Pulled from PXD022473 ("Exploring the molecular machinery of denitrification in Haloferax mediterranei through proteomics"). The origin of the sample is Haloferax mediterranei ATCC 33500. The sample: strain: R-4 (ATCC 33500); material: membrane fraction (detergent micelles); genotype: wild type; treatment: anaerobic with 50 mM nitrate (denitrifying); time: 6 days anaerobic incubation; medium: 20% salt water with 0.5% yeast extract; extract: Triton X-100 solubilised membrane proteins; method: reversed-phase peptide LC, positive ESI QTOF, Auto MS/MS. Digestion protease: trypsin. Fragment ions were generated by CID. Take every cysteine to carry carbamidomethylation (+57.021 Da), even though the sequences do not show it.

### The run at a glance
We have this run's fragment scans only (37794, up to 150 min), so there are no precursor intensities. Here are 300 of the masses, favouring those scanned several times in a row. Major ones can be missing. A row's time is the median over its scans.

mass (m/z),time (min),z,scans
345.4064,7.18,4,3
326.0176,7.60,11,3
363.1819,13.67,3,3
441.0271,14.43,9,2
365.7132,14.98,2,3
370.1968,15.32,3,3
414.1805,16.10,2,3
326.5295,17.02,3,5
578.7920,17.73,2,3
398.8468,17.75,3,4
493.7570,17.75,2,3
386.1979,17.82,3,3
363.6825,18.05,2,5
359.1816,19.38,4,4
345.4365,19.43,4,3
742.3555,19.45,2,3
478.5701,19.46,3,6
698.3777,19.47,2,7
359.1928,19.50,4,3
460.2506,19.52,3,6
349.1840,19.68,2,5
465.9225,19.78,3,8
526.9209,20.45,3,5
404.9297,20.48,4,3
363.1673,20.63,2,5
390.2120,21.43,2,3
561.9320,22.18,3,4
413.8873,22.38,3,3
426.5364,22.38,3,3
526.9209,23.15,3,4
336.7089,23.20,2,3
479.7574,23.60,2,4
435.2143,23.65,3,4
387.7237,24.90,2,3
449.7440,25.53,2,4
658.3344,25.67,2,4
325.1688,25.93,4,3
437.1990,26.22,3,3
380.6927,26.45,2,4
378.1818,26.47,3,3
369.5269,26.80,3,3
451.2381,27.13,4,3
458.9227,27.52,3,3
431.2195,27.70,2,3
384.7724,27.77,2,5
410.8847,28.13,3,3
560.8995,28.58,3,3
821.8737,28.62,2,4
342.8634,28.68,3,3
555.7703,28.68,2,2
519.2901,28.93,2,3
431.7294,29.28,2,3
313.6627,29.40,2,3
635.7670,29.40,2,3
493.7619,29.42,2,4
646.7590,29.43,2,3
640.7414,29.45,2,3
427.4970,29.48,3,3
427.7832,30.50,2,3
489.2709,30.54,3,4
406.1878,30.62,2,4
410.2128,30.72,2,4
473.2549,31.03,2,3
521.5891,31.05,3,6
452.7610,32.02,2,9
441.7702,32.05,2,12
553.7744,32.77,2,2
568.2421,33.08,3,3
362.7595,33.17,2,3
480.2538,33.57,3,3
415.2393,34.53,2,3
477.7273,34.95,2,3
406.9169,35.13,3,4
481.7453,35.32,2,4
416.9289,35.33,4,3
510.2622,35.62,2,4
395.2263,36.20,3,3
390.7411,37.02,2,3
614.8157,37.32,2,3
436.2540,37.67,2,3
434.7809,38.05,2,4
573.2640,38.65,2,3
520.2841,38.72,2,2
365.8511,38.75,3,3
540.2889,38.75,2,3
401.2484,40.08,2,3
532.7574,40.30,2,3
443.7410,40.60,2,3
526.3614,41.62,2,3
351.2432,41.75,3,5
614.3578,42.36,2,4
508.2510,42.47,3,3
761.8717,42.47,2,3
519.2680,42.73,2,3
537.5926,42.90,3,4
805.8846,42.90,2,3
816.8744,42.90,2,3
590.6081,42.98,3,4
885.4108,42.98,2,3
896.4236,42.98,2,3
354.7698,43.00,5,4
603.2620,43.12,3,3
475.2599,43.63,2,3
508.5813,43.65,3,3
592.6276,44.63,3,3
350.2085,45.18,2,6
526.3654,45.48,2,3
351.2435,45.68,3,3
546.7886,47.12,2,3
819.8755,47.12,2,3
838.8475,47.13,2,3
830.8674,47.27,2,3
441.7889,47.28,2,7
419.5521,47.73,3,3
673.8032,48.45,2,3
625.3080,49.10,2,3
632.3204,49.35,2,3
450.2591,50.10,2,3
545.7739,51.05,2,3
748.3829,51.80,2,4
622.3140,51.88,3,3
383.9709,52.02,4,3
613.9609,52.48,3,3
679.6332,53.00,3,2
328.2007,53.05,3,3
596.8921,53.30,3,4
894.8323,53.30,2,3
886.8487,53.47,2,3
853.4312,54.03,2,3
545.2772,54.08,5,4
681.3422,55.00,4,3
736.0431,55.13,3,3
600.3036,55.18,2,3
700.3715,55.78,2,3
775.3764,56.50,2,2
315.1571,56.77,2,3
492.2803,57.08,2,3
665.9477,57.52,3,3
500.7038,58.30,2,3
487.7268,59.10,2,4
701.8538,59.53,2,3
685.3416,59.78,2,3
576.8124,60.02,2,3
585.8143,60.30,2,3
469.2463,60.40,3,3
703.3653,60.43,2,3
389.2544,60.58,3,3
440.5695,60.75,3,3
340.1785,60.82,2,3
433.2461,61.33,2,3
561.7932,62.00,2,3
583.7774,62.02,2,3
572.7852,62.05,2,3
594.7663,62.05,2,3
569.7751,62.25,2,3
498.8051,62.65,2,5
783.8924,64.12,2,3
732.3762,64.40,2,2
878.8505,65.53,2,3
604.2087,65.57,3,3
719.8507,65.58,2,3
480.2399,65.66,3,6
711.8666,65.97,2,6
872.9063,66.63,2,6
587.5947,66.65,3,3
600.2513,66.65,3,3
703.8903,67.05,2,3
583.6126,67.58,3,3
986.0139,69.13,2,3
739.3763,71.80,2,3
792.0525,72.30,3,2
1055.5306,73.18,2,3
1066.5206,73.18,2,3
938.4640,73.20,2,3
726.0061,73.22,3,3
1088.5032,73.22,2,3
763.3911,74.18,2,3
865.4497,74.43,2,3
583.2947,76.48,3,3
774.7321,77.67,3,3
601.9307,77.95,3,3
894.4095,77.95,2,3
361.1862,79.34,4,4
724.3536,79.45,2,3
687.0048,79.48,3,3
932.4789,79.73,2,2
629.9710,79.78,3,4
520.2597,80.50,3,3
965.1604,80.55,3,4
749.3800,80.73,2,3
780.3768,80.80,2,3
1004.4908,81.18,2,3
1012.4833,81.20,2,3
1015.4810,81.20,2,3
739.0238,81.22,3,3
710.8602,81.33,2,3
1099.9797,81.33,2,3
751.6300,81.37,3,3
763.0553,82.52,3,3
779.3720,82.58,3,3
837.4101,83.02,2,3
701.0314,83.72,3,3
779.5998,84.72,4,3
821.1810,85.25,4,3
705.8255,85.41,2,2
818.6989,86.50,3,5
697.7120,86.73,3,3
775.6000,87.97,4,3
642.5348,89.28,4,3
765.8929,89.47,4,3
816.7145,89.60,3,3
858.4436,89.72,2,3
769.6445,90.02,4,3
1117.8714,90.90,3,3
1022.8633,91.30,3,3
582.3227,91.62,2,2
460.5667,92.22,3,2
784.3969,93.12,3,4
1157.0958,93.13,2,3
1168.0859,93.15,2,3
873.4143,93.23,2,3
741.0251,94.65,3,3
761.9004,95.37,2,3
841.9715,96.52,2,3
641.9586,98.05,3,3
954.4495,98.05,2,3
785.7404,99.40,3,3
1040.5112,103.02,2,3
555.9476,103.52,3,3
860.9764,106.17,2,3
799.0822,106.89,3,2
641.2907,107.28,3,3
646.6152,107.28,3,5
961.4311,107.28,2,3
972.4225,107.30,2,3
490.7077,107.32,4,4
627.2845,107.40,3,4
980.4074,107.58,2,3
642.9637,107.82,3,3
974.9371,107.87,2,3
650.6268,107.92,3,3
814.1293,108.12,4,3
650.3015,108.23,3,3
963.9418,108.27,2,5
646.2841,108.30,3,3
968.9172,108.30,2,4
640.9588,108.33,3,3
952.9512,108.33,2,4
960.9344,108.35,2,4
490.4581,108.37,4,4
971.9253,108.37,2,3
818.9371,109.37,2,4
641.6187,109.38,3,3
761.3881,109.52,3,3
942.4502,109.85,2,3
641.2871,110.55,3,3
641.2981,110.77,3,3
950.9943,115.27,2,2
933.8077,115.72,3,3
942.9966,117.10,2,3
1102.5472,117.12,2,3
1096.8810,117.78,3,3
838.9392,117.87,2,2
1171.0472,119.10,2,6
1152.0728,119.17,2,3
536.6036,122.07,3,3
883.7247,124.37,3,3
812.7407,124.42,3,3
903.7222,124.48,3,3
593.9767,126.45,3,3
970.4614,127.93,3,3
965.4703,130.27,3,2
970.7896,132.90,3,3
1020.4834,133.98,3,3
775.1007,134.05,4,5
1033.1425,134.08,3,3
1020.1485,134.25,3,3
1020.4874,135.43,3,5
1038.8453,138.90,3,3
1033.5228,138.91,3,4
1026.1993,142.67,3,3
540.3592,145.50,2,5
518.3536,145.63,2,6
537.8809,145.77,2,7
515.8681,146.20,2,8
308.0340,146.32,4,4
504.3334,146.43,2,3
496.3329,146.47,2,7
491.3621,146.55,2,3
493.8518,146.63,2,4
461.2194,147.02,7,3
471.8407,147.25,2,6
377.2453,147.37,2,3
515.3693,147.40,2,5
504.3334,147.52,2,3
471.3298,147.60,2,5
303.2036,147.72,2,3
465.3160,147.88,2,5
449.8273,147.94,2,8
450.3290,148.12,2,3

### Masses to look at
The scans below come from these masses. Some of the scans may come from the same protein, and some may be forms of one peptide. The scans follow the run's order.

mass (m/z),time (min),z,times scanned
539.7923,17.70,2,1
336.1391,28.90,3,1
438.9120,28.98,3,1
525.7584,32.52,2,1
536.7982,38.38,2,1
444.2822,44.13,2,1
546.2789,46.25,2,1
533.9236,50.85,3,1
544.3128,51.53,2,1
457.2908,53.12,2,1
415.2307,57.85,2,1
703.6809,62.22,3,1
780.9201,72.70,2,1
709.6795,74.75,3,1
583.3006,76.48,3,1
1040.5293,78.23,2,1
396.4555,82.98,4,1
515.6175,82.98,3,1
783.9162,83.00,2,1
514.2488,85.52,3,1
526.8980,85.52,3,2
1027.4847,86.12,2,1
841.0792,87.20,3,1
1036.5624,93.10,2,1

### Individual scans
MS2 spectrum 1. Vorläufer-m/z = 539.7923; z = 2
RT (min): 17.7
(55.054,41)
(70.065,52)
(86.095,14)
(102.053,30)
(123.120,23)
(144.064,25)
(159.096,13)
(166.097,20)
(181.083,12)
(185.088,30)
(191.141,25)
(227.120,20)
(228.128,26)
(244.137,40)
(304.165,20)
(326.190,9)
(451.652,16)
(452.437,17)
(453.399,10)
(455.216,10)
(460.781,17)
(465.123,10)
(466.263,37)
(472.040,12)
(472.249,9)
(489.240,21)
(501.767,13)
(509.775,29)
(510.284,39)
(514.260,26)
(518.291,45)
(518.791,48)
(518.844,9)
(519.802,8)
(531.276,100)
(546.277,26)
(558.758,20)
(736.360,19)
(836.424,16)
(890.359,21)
ID: no reliable match

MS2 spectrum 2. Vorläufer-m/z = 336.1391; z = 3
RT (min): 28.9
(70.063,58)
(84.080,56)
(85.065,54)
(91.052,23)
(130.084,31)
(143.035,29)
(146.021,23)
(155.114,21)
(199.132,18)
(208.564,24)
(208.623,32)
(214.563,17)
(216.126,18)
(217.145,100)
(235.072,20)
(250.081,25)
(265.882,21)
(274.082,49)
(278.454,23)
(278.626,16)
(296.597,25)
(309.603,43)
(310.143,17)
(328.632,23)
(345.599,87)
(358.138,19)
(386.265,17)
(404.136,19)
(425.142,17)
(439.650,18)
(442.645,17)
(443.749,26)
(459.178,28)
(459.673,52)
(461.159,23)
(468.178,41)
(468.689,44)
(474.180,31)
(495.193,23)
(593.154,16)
ID: unassigned

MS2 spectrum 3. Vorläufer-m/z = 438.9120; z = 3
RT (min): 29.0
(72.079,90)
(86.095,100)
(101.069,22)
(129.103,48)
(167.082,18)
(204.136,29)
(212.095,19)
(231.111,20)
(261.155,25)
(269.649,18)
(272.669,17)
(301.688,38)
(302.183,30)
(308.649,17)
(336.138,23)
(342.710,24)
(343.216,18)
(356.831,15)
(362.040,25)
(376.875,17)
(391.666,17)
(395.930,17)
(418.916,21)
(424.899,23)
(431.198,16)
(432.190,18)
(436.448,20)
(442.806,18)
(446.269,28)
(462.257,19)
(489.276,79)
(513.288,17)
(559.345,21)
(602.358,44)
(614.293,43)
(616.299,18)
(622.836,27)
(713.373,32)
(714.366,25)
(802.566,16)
ID: AEKPGMVIGK[Carbamyl]GGK
Reliability: uncertain, 40%
Next best: something unlisted (uncertain, 60%)
Annotation: 86.10 imm. L/I, 72.08 imm. V, 489.28 y5, 129.10 y1-H2O, 602.36 y6, 614.29 b6, 301.69 y6++, 713.37 b7, 204.14 y2, 261.16 y3, 342.71 y7-NH3++

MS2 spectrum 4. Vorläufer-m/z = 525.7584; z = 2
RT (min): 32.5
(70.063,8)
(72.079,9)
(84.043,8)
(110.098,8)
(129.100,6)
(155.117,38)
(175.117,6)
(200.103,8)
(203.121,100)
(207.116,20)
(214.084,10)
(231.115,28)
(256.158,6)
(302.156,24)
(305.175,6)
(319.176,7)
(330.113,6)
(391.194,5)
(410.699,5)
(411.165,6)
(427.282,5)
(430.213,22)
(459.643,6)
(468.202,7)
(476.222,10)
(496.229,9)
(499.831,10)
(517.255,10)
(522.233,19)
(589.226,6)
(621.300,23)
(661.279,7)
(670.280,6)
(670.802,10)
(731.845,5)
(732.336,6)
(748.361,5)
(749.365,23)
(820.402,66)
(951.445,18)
ID: VMAQVMSER
Reliability: secure, 99%
Annotation: 203.12 a2, 820.40 y7, 231.12 b2, 302.16 b3, 749.37 y6, 621.30 y5, 430.21 b4, 522.23 y4, 951.45 y8, 476.22 y8++, 72.08 imm. V, 200.10 internal-AQ, 732.34 y6-NH3, 175.12 y1, 391.19 y3, 410.70 y7++

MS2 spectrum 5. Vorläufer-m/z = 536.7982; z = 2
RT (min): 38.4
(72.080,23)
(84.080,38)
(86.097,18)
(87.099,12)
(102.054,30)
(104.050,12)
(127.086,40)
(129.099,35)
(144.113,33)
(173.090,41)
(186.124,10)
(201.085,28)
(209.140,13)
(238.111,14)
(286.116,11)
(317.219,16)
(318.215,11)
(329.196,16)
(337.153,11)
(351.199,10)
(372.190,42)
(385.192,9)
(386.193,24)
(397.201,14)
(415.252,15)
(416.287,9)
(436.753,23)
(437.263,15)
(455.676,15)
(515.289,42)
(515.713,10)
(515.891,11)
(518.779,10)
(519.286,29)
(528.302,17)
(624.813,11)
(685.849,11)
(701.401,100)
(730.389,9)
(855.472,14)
ID: AEK[Carbamyl]PGMVIGK
Reliability: uncertain, 40%
Next best: something unlisted (uncertain, 60%)
Annotation: 701.40 y7, 372.19 b3, 173.09 a2, 84.08 imm. K-NH3, 102.05 imm. E, 201.09 b2, 72.08 imm. V, 436.75 y8++, 86.10 imm. L/I, 317.22 y3, 855.47 y8-NH3, 104.05 imm. M, 186.12 y2-H2O, 351.20 y7++, 416.29 y4, 385.19 internal-PGMV

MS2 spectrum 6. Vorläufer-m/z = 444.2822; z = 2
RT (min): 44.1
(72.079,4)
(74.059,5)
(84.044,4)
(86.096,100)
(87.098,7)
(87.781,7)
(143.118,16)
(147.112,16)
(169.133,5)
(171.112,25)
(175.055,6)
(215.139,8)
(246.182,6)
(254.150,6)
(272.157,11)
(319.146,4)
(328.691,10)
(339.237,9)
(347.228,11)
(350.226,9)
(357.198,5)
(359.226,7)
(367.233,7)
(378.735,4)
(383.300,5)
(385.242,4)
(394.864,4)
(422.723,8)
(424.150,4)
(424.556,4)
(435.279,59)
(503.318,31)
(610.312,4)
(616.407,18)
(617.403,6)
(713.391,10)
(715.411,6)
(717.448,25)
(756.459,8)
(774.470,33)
ID: LGTIGVTVK
Reliability: secure, 99%
Annotation: 86.10 imm. L/I, 435.28 prec-H2O++, 774.47 y8, 503.32 y5, 171.11 b2, 717.45 y7, 616.41 y6, 147.11 y1, 143.12 a2, 347.23 y3, 272.16 b3, 350.23 y7-H2O++, 756.46 y8-H2O, 215.14 y4-NH3++, 359.23 y7++, 367.23 b4-H2O, 87.10 imm. L/I M+1, 254.15 b3-H2O, 246.18 y2, 74.06 imm. T, 385.24 b4, 72.08 imm. V, 378.74 y8-H2O++

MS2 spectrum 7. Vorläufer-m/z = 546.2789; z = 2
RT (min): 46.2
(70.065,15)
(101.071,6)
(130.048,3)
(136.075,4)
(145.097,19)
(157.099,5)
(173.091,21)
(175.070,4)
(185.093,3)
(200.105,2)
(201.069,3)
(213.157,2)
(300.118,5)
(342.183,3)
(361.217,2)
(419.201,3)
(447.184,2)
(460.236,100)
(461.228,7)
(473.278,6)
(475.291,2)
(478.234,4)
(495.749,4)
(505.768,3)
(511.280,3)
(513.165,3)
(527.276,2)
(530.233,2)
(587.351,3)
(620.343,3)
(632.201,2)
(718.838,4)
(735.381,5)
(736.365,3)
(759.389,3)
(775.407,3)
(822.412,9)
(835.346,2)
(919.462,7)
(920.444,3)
ID: TAPSDFLQGR
Reliability: secure, 99%
Annotation: 460.24 y8++, 173.09 b2, 145.10 a2, 70.07 imm. P, 822.41 y7, 919.46 y8, 101.07 imm. Q, 473.28 y4, 300.12 internal-PSD, 735.38 y6, 495.75 y9++, 185.09 internal-PS, 620.34 y5, 447.18 internal-PSDF

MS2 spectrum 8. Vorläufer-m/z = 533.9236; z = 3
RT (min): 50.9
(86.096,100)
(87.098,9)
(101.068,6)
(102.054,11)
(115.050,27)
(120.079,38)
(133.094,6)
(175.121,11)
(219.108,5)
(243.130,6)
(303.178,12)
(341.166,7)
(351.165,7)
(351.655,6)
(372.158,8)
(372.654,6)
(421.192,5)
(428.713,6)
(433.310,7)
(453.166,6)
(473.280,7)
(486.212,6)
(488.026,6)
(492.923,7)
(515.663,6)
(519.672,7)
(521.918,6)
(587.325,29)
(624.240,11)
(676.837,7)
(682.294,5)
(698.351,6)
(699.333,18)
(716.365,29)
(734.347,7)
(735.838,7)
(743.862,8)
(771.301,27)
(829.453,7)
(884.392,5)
ID: [Carbamyl]-ADEHQFIENGLQR
Reliability: favoured, 70%
Next best: something unlisted (outside chance, 30%)
Annotation: 86.10 imm. L/I, 120.08 imm. F, 716.37 y6, 587.33 y5, 115.05 b1, 771.30 b6, 699.33 y6-NH3, 303.18 y2, 102.05 imm. E, 624.24 b5, 175.12 y1, 87.10 imm. L/I M+1, 734.35 y12-H2O++, 676.84 y11-H2O++, 829.45 y7, 473.28 y4, 698.35 y6-H2O, 884.39 b7

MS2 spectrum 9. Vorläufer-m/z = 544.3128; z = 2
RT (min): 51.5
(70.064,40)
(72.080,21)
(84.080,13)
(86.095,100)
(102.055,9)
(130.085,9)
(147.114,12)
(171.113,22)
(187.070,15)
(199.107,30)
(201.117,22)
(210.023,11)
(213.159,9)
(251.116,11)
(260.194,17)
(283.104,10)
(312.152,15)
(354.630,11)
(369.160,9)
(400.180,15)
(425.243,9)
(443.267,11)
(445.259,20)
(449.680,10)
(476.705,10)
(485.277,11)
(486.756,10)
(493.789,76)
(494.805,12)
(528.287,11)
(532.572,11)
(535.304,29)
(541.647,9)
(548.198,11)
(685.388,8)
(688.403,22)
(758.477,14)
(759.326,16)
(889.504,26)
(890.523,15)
ID: TPMGTQIVLK
Reliability: secure, 99%
Annotation: 86.10 imm. L/I, 493.79 y9++, 70.06 imm. P, 199.11 b2, 535.30 prec-H2O++, 889.50 y8, 171.11 a2, 72.08 imm. V, 445.26 y8++, 260.19 y2, 758.48 y7, 84.08 imm. K-NH3, 147.11 y1, 485.28 y9-NH3++, 213.16 internal-IV, 130.09 y1-NH3, 369.16 b4-H2O

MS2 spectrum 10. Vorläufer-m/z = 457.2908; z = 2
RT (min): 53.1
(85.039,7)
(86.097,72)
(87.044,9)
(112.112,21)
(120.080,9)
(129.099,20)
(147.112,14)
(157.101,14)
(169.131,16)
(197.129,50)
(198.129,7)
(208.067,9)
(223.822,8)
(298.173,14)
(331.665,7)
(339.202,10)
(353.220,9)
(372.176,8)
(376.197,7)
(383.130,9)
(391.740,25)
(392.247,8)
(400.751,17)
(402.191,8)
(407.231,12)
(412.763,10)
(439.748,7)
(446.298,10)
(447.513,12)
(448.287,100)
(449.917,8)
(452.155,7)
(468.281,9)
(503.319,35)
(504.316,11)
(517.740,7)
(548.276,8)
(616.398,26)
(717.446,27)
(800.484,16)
ID: no confident match

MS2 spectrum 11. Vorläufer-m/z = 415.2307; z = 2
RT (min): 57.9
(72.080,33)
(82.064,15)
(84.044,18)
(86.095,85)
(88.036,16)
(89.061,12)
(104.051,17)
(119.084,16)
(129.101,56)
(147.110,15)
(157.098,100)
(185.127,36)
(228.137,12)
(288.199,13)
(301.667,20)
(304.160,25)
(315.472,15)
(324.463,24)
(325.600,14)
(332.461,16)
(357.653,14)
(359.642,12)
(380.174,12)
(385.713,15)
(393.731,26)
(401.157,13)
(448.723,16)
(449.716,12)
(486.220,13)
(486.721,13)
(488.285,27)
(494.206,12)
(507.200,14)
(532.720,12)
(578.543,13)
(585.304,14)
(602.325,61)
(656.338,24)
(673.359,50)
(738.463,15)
ID: [Carbamyl]-LANALER
Reliability: probable, 85%
Next best: something unlisted (outside chance, 15%)
Annotation: 157.10 b1, 86.10 imm. L/I, 602.33 y5, 129.10 a1, 673.36 y6, 185.13 internal-AL, 488.29 y4, 304.16 y2, 656.34 y6-NH3, 301.67 y5++, 84.04 imm. E-H2O, 585.30 y5-NH3, 228.14 b2

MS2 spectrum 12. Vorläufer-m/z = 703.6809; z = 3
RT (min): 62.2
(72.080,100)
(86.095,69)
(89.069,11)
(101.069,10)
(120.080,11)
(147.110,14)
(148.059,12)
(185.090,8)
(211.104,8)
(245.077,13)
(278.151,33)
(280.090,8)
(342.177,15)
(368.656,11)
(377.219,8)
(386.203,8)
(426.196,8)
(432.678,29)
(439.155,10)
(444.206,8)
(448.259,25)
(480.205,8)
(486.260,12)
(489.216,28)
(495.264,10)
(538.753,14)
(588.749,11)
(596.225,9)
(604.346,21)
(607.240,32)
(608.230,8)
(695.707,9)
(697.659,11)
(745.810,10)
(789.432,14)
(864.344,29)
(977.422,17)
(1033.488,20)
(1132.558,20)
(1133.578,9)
ID: HN[Deamidated]GEPAQEIVDEGQGVAVMK
Reliability: probable, 90%
Annotation: 72.08 imm. V, 86.10 imm. L/I, 278.15 y2, 607.24 b6, 864.34 b8, 432.68 b8++, 489.22 b9++, 448.26 y4, 604.35 y6, 1033.49 y10, 1132.56 y11, 977.42 b9, 342.18 internal-GQGV, 147.11 y1, 789.43 y8, 538.75 b10++, 245.08 internal-DE, 697.66 prec-H2O+++, 439.16 b4, 101.07 imm. Q, 426.20 internal-EPAQ, 480.21 b9-H2O++, 377.22 y3

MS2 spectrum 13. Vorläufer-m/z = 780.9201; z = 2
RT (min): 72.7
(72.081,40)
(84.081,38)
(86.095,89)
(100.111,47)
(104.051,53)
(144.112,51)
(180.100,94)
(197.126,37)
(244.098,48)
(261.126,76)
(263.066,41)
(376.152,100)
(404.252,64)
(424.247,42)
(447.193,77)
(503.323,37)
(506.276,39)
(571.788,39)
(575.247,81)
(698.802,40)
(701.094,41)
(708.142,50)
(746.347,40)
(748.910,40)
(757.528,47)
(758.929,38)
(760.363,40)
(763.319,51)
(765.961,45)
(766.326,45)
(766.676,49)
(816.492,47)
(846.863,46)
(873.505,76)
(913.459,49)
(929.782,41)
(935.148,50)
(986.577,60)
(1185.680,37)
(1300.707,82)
ID: IM[Oxidation]DAGALGAEIVLSGK
Reliability: secure, 99%
Annotation: 376.15 b3, 86.10 imm. L/I, 1300.71 y14, 575.25 b6, 447.19 b4, 261.13 b2, 873.51 y9, 404.25 y4, 986.58 y10, 104.05 imm. M, 816.49 y8, 263.07 internal-M[Oxidation]D, 72.08 imm. V, 84.08 imm. K-NH3, 503.32 y5, 1185.68 y13

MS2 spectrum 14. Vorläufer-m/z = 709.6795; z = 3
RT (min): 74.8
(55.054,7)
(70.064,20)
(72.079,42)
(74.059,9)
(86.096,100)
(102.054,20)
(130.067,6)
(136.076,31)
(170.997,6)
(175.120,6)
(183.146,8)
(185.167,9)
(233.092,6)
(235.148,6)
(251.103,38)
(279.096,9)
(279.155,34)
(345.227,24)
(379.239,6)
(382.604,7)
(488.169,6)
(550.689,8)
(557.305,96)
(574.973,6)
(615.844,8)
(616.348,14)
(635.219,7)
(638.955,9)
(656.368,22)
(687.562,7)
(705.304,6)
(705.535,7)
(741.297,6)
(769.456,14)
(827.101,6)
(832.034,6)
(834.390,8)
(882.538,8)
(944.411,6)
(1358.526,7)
ID: DYYSASEGNEEILVPDGLR
Reliability: probable, 90%
Annotation: 86.10 imm. L/I, 557.31 y5, 72.08 imm. V, 251.10 a2, 279.16 y5++, 136.08 imm. Y, 345.23 y3, 656.37 y6, 70.06 imm. P, 102.05 imm. E, 769.46 y7, 279.10 b2, 882.54 y8, 1358.53 b12, 175.12 y1

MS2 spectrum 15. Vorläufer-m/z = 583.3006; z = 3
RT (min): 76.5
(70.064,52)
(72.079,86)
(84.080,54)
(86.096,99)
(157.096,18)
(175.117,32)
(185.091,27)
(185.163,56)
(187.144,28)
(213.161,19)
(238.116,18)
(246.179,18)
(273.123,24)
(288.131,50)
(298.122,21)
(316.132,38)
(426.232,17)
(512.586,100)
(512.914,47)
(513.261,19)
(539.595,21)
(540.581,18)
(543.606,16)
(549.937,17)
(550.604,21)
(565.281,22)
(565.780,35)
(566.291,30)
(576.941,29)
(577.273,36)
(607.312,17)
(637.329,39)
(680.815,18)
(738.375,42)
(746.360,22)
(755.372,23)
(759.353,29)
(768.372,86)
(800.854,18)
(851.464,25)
ID: no reliable match

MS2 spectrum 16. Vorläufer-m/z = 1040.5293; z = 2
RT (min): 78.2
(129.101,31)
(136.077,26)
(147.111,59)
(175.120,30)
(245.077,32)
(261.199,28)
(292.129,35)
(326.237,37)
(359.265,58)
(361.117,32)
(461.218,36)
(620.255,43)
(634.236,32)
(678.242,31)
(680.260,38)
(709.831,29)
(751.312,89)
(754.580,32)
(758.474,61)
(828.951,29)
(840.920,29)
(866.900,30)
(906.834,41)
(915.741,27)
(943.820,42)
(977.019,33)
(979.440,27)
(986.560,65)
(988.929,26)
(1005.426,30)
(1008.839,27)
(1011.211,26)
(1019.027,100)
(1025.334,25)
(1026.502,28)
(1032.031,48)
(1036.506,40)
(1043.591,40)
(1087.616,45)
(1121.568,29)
ID: AGYGGMDVAK[Carbamyl]TPMGTQIVLK
Reliability: uncertain, 40%
Next best: something unlisted (uncertain, 60%)
Annotation: 751.31 b8, 986.56 y9, 758.47 y7, 147.11 y1, 359.27 y3, 1087.62 y10, 292.13 b3, 361.12 internal-GGMD, 634.24 b7-H2O, 129.10 y1-H2O, 828.95 y15-H2O++, 136.08 imm. Y

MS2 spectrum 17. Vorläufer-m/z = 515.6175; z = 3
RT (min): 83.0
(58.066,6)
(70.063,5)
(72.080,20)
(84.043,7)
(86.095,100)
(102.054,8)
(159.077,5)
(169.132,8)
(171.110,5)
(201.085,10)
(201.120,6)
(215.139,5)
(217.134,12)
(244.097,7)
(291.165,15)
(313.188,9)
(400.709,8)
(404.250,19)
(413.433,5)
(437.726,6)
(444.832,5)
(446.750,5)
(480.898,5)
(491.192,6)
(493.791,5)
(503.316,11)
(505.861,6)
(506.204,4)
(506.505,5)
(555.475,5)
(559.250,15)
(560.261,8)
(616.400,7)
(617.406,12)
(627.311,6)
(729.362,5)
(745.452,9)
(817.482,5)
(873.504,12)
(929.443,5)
Against scan 13, the neutral mass is about 15.99 Da lighter. Recurring here: that scan's y4, y5 and y9. Shifted by that mass: that scan's b6 to 559.25.
ID: IMDAGALGAEIVLSGK
Reliability: secure, 99%
Annotation: 86.10 imm. L/I, 72.08 imm. V, 404.25 y4, 559.25 b6, 291.17 y3, 217.13 a2, 873.50 y9, 503.32 y5, 201.09 internal-AE, 313.19 internal-AGAL, 745.45 y7, 102.05 imm. E, 84.04 imm. E-H2O, 616.40 y6, 493.79 y10++, 929.44 b10, 729.36 b8

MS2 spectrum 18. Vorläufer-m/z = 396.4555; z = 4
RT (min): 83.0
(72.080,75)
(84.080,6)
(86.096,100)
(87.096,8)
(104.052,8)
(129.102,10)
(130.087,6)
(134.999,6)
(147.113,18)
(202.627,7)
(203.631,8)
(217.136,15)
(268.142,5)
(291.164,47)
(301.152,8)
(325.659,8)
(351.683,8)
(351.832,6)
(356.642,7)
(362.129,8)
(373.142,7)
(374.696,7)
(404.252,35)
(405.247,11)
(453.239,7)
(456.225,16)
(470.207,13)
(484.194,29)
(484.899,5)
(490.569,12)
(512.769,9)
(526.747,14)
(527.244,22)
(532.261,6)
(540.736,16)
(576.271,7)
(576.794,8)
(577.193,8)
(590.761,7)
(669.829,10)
ID: IMDAGALGAEIVLSGK plus a potassium ion in place of a proton (+37.956 Da), site not determined
Reliability: uncertain, 40%
Next best: something unlisted (uncertain, 60%)
Annotation: 86.10 imm. L/I, 72.08 imm. V, 291.16 y3, 404.25 y4, 147.11 y1, 456.23 y9++, 217.14 a2, 470.21 b5-H2O, 669.83 y14++, 129.10 y1-H2O, 512.77 y10++, 104.05 imm. M, 576.79 y12++, 202.63 y4++, 130.09 y1-NH3, 84.08 imm. K-NH3

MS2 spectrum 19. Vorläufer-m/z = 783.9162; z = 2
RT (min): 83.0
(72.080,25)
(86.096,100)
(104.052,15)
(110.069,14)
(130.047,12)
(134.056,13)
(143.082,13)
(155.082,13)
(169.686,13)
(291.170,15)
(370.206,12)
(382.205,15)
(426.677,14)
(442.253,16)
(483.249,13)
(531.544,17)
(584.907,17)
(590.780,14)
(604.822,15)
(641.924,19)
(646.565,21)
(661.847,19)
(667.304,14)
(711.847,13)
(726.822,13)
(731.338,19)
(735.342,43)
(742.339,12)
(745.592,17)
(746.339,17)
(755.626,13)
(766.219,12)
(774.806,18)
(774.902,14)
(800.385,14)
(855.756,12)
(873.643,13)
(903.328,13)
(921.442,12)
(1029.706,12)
ID: no confident match

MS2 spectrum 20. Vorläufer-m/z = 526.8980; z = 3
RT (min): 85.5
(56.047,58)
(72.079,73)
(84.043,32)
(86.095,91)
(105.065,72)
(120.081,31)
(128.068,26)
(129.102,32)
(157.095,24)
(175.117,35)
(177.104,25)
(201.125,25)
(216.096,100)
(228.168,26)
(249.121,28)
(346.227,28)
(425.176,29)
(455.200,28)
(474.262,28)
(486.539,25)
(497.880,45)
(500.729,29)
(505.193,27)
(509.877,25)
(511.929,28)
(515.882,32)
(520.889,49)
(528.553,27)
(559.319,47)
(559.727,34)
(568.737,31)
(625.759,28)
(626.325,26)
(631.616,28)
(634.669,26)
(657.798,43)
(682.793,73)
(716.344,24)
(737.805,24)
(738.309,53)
ID: no confident match

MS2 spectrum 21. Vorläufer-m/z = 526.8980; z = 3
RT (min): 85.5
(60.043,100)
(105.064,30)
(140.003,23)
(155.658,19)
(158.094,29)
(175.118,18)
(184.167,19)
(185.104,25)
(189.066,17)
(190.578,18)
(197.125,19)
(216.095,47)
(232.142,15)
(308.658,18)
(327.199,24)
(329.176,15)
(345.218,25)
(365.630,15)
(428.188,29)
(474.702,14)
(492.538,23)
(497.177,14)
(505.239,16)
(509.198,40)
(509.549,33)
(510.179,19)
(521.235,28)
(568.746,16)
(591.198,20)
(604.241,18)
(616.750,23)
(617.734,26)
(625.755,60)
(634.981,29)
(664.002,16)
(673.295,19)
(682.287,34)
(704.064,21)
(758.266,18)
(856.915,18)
ID: SQIDEFFAEELGR plus a calcium ion in place of two protons (+37.947 Da), site not determined
Reliability: probable, 90%
Annotation: 60.04 imm. S, 625.76 y10++, 216.10 b2, 682.29 y11++, 158.09 y1-NH3, 345.22 y3, 616.75 y10-H2O++, 673.30 y11-H2O++, 175.12 y1, 758.27 b6, 232.14 y2, 329.18 b3

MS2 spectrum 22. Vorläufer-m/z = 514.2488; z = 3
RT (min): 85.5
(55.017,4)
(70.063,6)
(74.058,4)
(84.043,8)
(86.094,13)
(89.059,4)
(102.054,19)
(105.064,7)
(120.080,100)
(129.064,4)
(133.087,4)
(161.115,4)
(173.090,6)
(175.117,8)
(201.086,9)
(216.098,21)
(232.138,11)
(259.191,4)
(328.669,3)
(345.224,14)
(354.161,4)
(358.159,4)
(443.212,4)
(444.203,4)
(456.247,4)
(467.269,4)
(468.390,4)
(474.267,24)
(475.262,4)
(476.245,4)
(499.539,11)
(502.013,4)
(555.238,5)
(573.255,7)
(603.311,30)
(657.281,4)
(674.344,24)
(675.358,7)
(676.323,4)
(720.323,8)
Relative to scan 21, this peptide measures about 37.95 Da lighter. Shared peaks include scan 21's b2, y1, y2 and y3. Shifted by that mass: scan 21's b6 to 720.32.
ID: SQIDEFFAEELGR
Reliability: secure, 99%
Annotation: 120.08 imm. F, 603.31 y5, 674.34 y6, 474.27 y4, 216.10 b2, 102.05 imm. E, 345.22 y3, 86.09 imm. L/I, 232.14 y2, 201.09 internal-AE, 175.12 y1, 84.04 imm. E-H2O, 720.32 b6, 573.26 b5, 555.24 b5-H2O, 443.21 internal-AEEL, 444.20 b4, 358.16 internal-IDE, 328.67 y6-H2O++

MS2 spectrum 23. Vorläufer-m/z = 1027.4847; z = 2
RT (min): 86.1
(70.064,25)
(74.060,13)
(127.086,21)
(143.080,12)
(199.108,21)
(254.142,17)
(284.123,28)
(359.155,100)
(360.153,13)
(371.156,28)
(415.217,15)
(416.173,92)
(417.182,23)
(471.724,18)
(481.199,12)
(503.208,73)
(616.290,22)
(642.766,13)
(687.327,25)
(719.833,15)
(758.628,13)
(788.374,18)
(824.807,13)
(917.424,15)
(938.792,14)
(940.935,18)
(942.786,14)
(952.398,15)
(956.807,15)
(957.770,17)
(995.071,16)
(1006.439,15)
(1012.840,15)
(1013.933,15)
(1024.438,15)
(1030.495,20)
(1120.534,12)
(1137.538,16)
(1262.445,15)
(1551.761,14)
ID: NIGESSYSSVIETALSGPEN
Reliability: probable, 90%
Annotation: 359.16 y3, 416.17 y4, 503.21 y5, 371.16 internal-SGPE, 284.12 internal-GPE, 687.33 y7, 70.06 imm. P, 616.29 y6, 1030.50 y10, 788.37 y8, 1137.54 b11, 917.42 y9, 415.22 internal-IETA, 1006.44 b10-H2O, 1551.76 b15, 74.06 imm. T

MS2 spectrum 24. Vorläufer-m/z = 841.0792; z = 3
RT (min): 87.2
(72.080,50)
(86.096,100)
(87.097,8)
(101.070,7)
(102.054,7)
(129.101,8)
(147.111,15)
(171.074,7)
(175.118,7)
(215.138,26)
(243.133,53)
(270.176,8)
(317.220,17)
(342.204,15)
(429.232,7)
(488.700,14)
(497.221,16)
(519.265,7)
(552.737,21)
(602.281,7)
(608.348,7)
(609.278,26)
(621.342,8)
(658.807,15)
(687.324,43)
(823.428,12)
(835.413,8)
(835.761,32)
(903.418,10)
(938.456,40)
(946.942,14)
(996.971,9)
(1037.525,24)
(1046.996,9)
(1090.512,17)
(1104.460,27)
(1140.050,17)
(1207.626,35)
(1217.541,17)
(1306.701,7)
ID: LEVSTVSTLFVNNDYGQQLSER, carrying a sodium ion in place of a proton (+21.982 Da) at an undetermined site
Reliability: uncertain, 40%
Next best: something unlisted (uncertain, 60%)
Annotation: 86.10 imm. L/I, 243.13 b2, 72.08 imm. V, 215.14 a2, 1090.51 y19++, 1140.05 y20++, 342.20 b3, 946.94 y16++, 903.42 y15++, 1047.00 y18++, 835.41 prec-NH3+++, 175.12 y1, 429.23 b4, 102.05 imm. E, 101.07 imm. Q

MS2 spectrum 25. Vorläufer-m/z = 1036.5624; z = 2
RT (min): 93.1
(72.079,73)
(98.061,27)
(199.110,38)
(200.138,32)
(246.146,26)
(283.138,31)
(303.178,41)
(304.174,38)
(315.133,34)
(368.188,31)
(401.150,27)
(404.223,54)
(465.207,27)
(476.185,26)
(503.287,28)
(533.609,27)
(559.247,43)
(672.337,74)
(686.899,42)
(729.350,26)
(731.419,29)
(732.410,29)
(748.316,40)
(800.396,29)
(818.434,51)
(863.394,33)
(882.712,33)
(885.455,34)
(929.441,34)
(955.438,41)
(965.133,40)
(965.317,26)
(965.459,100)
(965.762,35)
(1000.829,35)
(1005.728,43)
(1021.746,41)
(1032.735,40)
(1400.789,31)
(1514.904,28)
Relative to scan 17, the neutral mass is about 527.28 Da heavier. Recurring here: scan 17's b6, b8 and b10. Moved by the same mass: that scan's y3 to 818.43 (y8 here), y9 to 1400.79 (y14 here).
ID: IMDAGALGAEIVLSGK[Carbamyl]VTGAR
Reliability: probable, 90%
Annotation: 672.34 b7, 72.08 imm. V, 404.22 y4, 818.43 y8, 559.25 b6, 303.18 y3, 929.44 b10, 1400.79 y14, 800.40 b9, 731.42 y7, 503.29 y5, 729.35 b8

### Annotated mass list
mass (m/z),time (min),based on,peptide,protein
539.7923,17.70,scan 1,unlabelled,-
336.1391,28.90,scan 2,unlabelled,-
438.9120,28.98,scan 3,AEKPGMVIGK[Carbamyl]GGK (only a guess),"rps3P, if the peptide is right"
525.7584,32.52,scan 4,VMAQVMSER,livJ
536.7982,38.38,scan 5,AEK[Carbamyl]PGMVIGK (only a guess),"rps3P, if the peptide is right"
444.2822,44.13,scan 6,LGTIGVTVK,rps3P
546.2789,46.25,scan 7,TAPSDFLQGR,livJ
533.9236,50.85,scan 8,[Carbamyl]-ADEHQFIENGLQR (uncertain),"rps3P, if the peptide is right"
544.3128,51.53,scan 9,TPMGTQIVLK,rps3P
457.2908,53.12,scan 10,unlabelled,-
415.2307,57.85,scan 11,[Carbamyl]-LANALER,rps3P
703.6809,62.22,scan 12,HN[Deamidated]GEPAQEIVDEGQGVAVMK,rps3P
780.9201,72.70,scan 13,IM[Oxidation]DAGALGAEIVLSGK,rps3P
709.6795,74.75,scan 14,DYYSASEGNEEILVPDGLR,livJ
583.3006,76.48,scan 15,unlabelled,-
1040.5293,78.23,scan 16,AGYGGMDVAK[Carbamyl]TPMGTQIVLK (only a guess),"rps3P, if the peptide is right"
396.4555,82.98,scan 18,IMDAGALGAEIVLSGK with a potassium ion in place of a proton (+37.956 Da); the site is not settled (only a guess),"rps3P, if the peptide is right"
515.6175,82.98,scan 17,IMDAGALGAEIVLSGK,rps3P
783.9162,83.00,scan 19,unlabelled,-
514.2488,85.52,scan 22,SQIDEFFAEELGR,rps3P
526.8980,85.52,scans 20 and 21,"SQIDEFFAEELGR plus a calcium ion in place of two protons (+37.947 Da), site not determined",rps3P
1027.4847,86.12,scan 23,NIGESSYSSVIETALSGPEN,livJ
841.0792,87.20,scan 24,"LEVSTVSTLFVNNDYGQQLSER plus a sodium ion in place of a proton (+21.982 Da), site not determined (only a guess)","livJ, if the peptide is right"
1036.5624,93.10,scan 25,IMDAGALGAEIVLSGK[Carbamyl]VTGAR,rps3P

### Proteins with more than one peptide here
- Scans 4, 7, 14 and 23: 4 peptides of ABC-type branched-chain amino acid transport systems, substrate-binding protein (livJ, I3R8C2). These scans cover residues 58-76, 360-378 and 420-439 of its 439 residues. Scan 24 may belong here too.
- Scans 6, 9, 11, 12, 13, 17, 21, 22 and 25: 7 peptides of Small ribosomal subunit protein uS3 (rps3P, I3R7Q3). These scans cover residues 15-27, 38-47, 99-105, 120-140 and 153-181 of its 300 residues. Scans 3, 5, 8, 16 and 18 may belong here too.